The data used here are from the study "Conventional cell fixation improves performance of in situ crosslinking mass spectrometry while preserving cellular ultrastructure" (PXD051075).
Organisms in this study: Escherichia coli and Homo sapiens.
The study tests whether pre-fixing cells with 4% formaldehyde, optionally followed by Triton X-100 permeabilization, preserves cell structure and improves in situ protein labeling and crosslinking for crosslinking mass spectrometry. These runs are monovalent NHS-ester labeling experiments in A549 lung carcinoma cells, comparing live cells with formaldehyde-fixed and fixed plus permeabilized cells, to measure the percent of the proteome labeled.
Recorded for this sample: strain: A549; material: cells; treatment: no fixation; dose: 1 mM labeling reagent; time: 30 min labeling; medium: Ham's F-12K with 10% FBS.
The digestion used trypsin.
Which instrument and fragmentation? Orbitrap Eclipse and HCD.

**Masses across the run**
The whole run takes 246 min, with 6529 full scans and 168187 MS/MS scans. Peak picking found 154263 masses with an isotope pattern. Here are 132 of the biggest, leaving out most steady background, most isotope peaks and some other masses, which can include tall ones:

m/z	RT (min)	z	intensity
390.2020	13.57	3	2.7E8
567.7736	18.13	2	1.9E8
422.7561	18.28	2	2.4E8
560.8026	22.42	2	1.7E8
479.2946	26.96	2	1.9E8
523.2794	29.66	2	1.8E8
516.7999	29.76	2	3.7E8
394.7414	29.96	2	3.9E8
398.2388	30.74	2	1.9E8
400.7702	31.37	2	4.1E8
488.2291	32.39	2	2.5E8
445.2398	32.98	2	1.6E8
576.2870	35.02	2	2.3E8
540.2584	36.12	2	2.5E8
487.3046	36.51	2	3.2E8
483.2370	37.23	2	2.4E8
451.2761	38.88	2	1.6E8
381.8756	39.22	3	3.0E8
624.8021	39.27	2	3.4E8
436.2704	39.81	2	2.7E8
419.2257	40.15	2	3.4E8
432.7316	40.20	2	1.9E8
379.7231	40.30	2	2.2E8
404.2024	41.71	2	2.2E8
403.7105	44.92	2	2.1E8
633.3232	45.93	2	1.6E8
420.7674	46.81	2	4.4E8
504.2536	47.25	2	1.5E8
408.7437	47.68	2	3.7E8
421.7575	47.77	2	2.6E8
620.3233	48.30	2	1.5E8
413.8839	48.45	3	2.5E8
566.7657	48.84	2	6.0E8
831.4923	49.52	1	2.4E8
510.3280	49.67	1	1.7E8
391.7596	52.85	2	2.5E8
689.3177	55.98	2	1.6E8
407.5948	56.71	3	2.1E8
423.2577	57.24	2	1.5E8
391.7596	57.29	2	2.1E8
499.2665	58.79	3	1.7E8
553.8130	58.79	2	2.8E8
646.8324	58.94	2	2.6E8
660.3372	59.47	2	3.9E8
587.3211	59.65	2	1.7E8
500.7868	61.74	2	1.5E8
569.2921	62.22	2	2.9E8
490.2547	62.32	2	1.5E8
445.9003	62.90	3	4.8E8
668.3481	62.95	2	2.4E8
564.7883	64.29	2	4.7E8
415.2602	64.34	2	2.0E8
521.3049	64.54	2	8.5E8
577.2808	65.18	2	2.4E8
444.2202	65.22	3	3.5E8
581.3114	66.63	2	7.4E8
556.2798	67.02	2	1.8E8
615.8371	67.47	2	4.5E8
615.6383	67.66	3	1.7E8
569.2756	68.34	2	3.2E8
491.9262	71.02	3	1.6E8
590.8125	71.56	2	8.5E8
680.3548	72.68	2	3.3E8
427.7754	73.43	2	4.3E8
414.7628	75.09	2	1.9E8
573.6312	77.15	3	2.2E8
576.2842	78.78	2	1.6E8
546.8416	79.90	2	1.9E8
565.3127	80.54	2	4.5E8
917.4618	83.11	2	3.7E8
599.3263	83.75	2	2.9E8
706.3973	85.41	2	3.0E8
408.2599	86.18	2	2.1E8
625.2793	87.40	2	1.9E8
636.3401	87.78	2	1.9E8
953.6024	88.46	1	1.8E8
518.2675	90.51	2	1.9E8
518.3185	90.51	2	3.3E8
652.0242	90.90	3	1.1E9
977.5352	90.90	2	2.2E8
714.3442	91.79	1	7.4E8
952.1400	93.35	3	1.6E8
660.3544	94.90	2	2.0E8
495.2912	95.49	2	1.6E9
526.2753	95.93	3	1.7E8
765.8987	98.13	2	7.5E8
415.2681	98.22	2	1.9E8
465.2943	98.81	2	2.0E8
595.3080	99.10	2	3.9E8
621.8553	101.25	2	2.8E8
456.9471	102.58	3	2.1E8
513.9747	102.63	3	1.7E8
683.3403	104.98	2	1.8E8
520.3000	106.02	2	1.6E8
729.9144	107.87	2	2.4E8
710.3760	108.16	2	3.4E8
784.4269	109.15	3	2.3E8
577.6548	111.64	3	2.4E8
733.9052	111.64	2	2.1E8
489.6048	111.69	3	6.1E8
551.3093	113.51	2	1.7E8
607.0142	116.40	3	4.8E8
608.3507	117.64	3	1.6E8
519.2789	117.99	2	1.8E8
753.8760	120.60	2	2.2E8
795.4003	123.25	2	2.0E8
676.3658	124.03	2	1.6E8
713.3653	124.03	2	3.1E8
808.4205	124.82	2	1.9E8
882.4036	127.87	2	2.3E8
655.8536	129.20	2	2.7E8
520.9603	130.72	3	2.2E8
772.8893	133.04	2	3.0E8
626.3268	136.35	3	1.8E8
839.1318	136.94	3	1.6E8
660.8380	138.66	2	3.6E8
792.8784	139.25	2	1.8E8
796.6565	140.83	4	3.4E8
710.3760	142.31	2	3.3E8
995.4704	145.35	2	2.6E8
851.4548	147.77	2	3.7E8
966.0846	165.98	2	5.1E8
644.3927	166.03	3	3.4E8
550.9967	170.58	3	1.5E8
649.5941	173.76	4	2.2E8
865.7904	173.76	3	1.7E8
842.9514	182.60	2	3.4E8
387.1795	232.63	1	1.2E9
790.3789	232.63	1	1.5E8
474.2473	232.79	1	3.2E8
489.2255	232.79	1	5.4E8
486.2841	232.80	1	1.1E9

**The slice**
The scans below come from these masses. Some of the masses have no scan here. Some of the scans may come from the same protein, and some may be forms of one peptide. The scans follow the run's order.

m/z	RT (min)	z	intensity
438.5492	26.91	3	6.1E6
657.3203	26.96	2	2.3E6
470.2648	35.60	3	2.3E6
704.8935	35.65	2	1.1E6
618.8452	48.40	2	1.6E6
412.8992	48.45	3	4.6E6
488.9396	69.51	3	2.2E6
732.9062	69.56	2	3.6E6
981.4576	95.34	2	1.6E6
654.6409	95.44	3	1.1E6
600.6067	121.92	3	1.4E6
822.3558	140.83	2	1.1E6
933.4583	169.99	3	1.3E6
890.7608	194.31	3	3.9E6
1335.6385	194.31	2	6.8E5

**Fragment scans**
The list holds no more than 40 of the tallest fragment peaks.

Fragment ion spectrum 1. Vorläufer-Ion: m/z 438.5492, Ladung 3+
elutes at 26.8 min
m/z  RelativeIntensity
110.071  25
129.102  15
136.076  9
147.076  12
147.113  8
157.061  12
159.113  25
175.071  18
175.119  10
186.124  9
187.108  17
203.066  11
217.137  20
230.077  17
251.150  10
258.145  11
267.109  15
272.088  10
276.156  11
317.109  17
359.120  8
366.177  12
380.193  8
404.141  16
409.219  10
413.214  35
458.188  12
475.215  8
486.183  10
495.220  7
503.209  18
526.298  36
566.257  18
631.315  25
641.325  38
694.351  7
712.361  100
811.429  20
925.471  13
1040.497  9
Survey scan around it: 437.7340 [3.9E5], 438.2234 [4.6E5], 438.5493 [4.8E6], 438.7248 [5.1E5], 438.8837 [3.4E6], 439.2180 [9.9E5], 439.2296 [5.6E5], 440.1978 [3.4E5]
Annotation:
712.36,y_6
641.33,y_5
526.30,y_4
413.21,y_3
159.11,a_2
110.07,Imm-H
811.43,y_7
503.21,b_5
175.07,internal-SS
230.08,internal-DN
187.11,b_2
317.11,internal-SDN
404.14,internal-SSDN
267.11,internal-HE
129.10,y_1-18
925.47,y_8
366.18,internal-DLH
157.06,internal-SS-18
147.08,internal-SS-28
203.07,internal-SD
276.16,y_2
258.15,y_2-18
251.15,internal-LH
486.18,b_5-17
1040.50,y_9
147.11,y_1
380.19,internal-LHE
475.22,a_5
694.35,y_6-18
495.22,internal-DLHE
Peptide candidates:
1. VSSDNVADLHEK (99%)
Source protein: Proteasome subunit beta type-5 (PSMB5, P28074)

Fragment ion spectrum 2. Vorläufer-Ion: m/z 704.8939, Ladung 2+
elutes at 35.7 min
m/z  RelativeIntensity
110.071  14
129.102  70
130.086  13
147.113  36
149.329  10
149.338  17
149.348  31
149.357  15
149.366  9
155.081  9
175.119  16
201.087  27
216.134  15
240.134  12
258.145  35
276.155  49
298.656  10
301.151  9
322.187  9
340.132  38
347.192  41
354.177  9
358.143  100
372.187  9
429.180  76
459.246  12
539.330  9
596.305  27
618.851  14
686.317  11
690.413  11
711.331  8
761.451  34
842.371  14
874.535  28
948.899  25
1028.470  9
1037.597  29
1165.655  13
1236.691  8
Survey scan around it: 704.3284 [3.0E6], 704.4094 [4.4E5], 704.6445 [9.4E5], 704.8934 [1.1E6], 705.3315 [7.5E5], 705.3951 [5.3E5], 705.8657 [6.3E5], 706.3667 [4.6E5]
Annotation:
129.10,y_1-18
147.11,y_1
761.45,y_7
1037.60,y_9
874.54,y_8
216.13,a_3
618.85,y_12^2
1165.66,y_11
130.09,y_1-17
690.41,y_6
155.08,b_2-18
301.15,b_4
372.19,b_5
354.18,b_5-18
1236.69,y_12
Peptide candidates:
1. ATAGAYIASQTVKK (99%)
Source protein: Proteasome subunit beta type-5 (PSMB5, P28074)

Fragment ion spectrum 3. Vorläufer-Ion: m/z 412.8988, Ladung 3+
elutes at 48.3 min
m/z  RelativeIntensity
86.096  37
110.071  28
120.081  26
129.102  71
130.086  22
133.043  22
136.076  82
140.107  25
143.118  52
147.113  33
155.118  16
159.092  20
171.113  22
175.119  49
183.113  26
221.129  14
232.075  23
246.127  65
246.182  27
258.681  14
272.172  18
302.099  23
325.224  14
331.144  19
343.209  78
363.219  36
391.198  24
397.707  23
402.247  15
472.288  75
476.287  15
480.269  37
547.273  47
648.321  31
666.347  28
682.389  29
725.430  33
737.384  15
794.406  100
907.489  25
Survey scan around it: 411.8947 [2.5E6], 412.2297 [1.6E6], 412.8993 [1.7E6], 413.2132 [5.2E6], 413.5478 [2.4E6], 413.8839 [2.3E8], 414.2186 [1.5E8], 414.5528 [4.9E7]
Annotation:
136.08,Imm-Y
129.10,y_1-18
547.27,y_5
86.10,Imm-L/I
147.11,y_1
648.32,y_6
246.18,y_2
302.10,internal-GDE
130.09,y_1-17
476.29,b_4
Peptide candidates:
1. LKYALTGDEVK (99%)
Source protein: Small ribosomal subunit protein eS4, X isoform (RPS4X, P62701) (or a close relative)
Apparently also in the isolation window: VAC[Carbamidomethyl]IGAWHPAR (3+, m/z 413.21): b_2 171.11, y_1 175.12, b_3 331.14, y_3 343.21, y_4 480.27, y_5 666.35, y_6 737.38, y_7 794.41, y_8 907.49

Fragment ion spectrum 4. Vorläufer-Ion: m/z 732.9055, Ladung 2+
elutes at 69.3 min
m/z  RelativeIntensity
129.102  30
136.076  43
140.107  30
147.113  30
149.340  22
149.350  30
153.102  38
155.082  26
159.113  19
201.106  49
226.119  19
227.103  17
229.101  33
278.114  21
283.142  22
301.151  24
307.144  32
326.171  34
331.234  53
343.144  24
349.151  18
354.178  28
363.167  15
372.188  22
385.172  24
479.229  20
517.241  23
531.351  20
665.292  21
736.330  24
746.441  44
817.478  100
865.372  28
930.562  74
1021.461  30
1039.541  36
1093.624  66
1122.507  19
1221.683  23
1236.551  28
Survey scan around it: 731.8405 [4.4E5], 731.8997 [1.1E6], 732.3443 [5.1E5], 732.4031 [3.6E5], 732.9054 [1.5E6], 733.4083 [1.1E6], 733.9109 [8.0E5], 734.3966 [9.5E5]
Against scan 2, the neutral mass is about 56.02 Da heavier. Recurring here: that scan's b_4, b_5 and y_1. Shifted by that mass: that scan's y_6 to 746.44, y_7 to 817.48, y_8 to 930.56, y_9 to 1093.62, y_11 to 1221.68.
Annotation:
817.48,y_7
930.56,y_8
1093.62,y_9
331.23,y_2
746.44,y_6
136.08,Imm-Y
147.11,y_1
129.10,y_1-18
354.18,b_5-18
155.08,b_2-18
301.15,b_4
1221.68,y_11
517.24,b_6-18
372.19,b_5
283.14,b_4-18
531.35,y_4
226.12,b_3-18
363.17,internal-AGAY
Peptide candidates:
1. ATAGAYIASQTVK[Propionyl]K (90%)
Source protein: Proteasome subunit beta type-5 (PSMB5, P28074)

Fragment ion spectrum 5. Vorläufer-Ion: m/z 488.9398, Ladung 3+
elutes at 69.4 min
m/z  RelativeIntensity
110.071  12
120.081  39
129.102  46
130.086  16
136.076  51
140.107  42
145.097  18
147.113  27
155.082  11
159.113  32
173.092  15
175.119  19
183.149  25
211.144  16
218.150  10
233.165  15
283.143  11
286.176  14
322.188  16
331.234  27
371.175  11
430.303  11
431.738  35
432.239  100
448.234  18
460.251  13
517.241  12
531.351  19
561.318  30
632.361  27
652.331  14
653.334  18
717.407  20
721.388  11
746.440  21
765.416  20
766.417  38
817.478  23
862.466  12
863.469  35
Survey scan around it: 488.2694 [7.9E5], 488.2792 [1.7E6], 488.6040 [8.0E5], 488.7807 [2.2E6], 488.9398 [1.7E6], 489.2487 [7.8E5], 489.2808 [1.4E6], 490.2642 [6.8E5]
The same neutral mass as scan 4, in a different charge state and at about the same time. Recurring here: scan 4's y_1, y_2, y_4, y_6 and y_7.
Annotation:
136.08,Imm-Y
129.10,y_1-18
331.23,y_2
147.11,y_1
817.48,y_7
746.44,y_6
531.35,y_4
145.10,a_2
130.09,y_1-17
173.09,b_2
517.24,b_6-18
283.14,b_4-18
155.08,b_2-18
430.30,y_3
Peptide candidates:
1. ATAGAYIASQTVK[Propionyl]K (90%)
Source protein: Proteasome subunit beta type-5 (PSMB5, P28074)

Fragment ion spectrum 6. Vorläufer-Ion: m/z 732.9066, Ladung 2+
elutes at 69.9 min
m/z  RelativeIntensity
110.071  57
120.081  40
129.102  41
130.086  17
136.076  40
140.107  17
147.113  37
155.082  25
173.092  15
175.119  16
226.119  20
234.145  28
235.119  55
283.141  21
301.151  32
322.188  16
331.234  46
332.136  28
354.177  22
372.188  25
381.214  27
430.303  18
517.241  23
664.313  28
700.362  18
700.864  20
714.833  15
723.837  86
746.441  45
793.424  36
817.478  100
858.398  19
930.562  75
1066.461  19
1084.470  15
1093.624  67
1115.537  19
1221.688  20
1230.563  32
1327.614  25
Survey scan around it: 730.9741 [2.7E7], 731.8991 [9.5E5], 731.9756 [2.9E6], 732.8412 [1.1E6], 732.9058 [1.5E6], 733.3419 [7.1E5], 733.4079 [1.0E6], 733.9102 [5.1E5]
The same neutral mass as scan 5, in a different charge state and at about the same time. Shared peaks include that scan's b_2, y_1, y_2, y_3, y_6 and y_7.
Annotation:
817.48,y_7
930.56,y_8
1093.62,y_9
331.23,y_2
746.44,y_6
129.10,y_1-18
136.08,Imm-Y
147.11,y_1
301.15,b_4
155.08,b_2-18
372.19,b_5
517.24,b_6-18
354.18,b_5-18
283.14,b_4-18
226.12,b_3-18
1221.69,y_11
430.30,y_3
130.09,y_1-17
173.09,b_2
Peptide candidates:
1. ATAGAYIASQTVK[Propionyl]K (90%)
Source protein: Proteasome subunit beta type-5 (PSMB5, P28074)

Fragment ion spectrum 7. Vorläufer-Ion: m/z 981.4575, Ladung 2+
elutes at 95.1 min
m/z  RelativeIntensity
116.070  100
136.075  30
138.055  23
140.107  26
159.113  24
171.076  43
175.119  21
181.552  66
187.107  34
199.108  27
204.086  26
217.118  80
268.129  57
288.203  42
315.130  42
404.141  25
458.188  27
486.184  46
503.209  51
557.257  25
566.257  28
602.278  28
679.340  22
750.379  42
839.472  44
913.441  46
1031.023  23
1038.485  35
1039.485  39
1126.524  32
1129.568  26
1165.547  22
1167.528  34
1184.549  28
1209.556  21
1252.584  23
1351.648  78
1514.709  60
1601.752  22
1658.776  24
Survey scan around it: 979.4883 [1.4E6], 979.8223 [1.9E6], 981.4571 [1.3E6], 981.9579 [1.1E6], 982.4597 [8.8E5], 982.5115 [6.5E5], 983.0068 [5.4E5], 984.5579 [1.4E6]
Annotation:
116.07,y_1
217.12,y_2
1351.65,b_12
1514.71,b_13
503.21,b_5
486.18,b_5-17
1039.49,b_10 M+1
1038.49,b_10
187.11,b_2
1167.53,b_11
136.08,Imm-Y
602.28,b_6
199.11,y_2-18
404.14,internal-SSDN
159.11,a_2
1658.78,b_15
1601.75,b_14
Peptide candidates:
1. VSSDNVADLHEK[Propionyl]YSGSTP (90%)
Source protein: Proteasome subunit beta type-5 (PSMB5, P28074)

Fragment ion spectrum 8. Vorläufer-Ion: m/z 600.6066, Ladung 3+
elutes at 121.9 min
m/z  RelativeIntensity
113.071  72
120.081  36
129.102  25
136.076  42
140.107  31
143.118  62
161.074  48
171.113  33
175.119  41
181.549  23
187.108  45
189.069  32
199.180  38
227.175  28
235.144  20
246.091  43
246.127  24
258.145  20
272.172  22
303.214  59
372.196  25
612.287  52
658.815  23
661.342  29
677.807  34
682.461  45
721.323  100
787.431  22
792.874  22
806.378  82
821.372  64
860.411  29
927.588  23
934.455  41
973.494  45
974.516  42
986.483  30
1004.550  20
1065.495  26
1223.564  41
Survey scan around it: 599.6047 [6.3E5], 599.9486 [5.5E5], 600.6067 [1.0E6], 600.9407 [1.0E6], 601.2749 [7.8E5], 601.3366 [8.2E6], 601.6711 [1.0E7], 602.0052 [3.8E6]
Annotation:
721.32,y_12^2
806.38,y_14^2
821.37,y_6
143.12,internal-GL-28
303.21,y_2
612.29,y_10^2
161.07,a_2
246.09,b_3
1223.56,y_10
175.12,y_1
934.46,y_7
677.81,y_11^2
171.11,internal-GL
189.07,b_2
661.34,y_5
1065.50,y_8
258.15,internal-GLS
Peptide candidates:
1. GMGLSMGTMIC[Carbamidomethyl]GWDKR (99%)
Source protein: Proteasome subunit beta type-5 (PSMB5, P28074)

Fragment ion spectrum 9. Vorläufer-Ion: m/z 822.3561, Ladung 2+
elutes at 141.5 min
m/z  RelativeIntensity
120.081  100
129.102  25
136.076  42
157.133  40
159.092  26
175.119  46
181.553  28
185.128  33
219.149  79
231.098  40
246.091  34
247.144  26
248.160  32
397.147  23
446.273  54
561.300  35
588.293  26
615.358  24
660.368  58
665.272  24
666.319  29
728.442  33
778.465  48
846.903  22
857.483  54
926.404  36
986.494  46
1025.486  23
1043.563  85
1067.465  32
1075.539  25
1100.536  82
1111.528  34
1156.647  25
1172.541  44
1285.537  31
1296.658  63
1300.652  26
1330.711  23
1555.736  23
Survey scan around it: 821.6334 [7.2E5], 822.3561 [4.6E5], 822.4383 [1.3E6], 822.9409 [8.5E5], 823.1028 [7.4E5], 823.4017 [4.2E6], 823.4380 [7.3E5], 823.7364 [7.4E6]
Compared with scan 8, the neutral mass is about 156.10 Da lighter. The peaks in common include that scan's b_3. Moved by the same mass: that scan's y_6 to 665.27 (y_5 here), y_10 to 1067.47 (y_9 here).
Annotation:
246.09,b_3
1067.47,y_9
1285.54,y_11
159.09,Imm-W
129.10,y_1-18
665.27,y_5
Peptide candidates:
1. GMGLSMGTMIC[Carbamidomethyl]GWDK (90%)
Source protein: Proteasome subunit beta type-5 (PSMB5, P28074)

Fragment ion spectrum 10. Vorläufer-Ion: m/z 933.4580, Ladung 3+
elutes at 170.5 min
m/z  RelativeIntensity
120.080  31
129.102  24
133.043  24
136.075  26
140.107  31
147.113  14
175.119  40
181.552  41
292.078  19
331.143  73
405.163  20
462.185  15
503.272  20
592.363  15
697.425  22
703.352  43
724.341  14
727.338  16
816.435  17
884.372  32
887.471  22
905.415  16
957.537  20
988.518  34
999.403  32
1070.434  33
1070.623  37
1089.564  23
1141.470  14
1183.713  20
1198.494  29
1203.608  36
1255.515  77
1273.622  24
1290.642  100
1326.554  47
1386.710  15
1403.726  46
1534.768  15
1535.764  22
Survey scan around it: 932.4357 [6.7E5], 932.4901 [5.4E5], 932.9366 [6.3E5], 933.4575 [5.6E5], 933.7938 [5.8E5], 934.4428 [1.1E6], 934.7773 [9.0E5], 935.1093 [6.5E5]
Annotation:
1255.52,y_11
1326.55,y_12
175.12,y_1
1070.62,b_9
1070.43,y_8
999.40,y_7
884.37,y_6
120.08,Imm-F
1198.49,y_10
136.08,Imm-Y
133.04,Imm-C(cam)
697.43,b_6
1183.71,b_10
957.54,b_8
592.36,b_10^2
1141.47,y_9
724.34,y_5
Peptide candidates:
1. KVIEINPYLLGTMAGGAADC[Carbamidomethyl]SFWER (99%)
Source protein: Proteasome subunit beta type-5 (PSMB5, P28074)

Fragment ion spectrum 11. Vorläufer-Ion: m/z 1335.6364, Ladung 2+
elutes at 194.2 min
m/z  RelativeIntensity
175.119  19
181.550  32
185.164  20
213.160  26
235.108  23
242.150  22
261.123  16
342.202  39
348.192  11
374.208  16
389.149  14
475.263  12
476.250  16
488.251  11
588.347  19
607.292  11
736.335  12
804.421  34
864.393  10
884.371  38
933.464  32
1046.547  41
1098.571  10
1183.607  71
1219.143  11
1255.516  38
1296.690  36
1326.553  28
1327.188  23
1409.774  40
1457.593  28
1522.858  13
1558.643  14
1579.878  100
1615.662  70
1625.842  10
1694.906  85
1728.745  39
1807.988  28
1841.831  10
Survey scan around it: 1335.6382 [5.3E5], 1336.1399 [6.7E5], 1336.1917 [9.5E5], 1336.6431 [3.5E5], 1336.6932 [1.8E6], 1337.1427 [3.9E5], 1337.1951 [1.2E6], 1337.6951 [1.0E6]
Against scan 10, this peptide measures about 128.09 Da lighter. Recurring here: that scan's y_1, y_6, y_11 and y_12.
Annotation:
1615.66,y_15
342.20,b_3
1728.75,y_16
884.37,y_6
1255.52,y_11
1326.55,y_12
1457.59,y_13
213.16,b_2
185.16,a_2
175.12,y_1
374.21,internal-PYL
1558.64,y_14
488.25,internal-INPY
1841.83,y_17
Peptide candidates:
1. VIEINPYLLGTMAGGAADC[Carbamidomethyl]SFWER (90%)
Source protein: Proteasome subunit beta type-5 (PSMB5, P28074)

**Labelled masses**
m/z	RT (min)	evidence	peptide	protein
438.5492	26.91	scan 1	VSSDNVADLHEK	PSMB5
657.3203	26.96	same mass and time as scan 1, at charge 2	VSSDNVADLHEK	PSMB5
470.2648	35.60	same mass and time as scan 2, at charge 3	ATAGAYIASQTVKK	PSMB5
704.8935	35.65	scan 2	ATAGAYIASQTVKK	PSMB5
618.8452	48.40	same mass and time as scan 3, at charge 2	LKYALTGDEVK	RPS4X (or a close relative)
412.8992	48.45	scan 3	LKYALTGDEVK	RPS4X (or a close relative)
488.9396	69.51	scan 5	ATAGAYIASQTVK[Propionyl]K	PSMB5
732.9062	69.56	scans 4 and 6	ATAGAYIASQTVK[Propionyl]K	PSMB5
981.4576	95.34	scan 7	VSSDNVADLHEK[Propionyl]YSGSTP	PSMB5
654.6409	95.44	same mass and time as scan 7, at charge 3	VSSDNVADLHEK[Propionyl]YSGSTP	PSMB5
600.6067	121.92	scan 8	GMGLSMGTMIC[Carbamidomethyl]GWDKR	PSMB5
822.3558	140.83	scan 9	GMGLSMGTMIC[Carbamidomethyl]GWDK	PSMB5
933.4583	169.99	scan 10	KVIEINPYLLGTMAGGAADC[Carbamidomethyl]SFWER	PSMB5
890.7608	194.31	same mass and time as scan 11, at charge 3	VIEINPYLLGTMAGGAADC[Carbamidomethyl]SFWER	PSMB5
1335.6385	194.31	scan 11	VIEINPYLLGTMAGGAADC[Carbamidomethyl]SFWER	PSMB5

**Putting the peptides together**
- Scans 1, 2, 4, 5, 6, 7, 8, 9, 10 and 11: 7 peptides of Proteasome subunit beta type-5 (PSMB5, P28074). These scans cover residues 79-116, 151-166 and 246-263 of its 263 residues.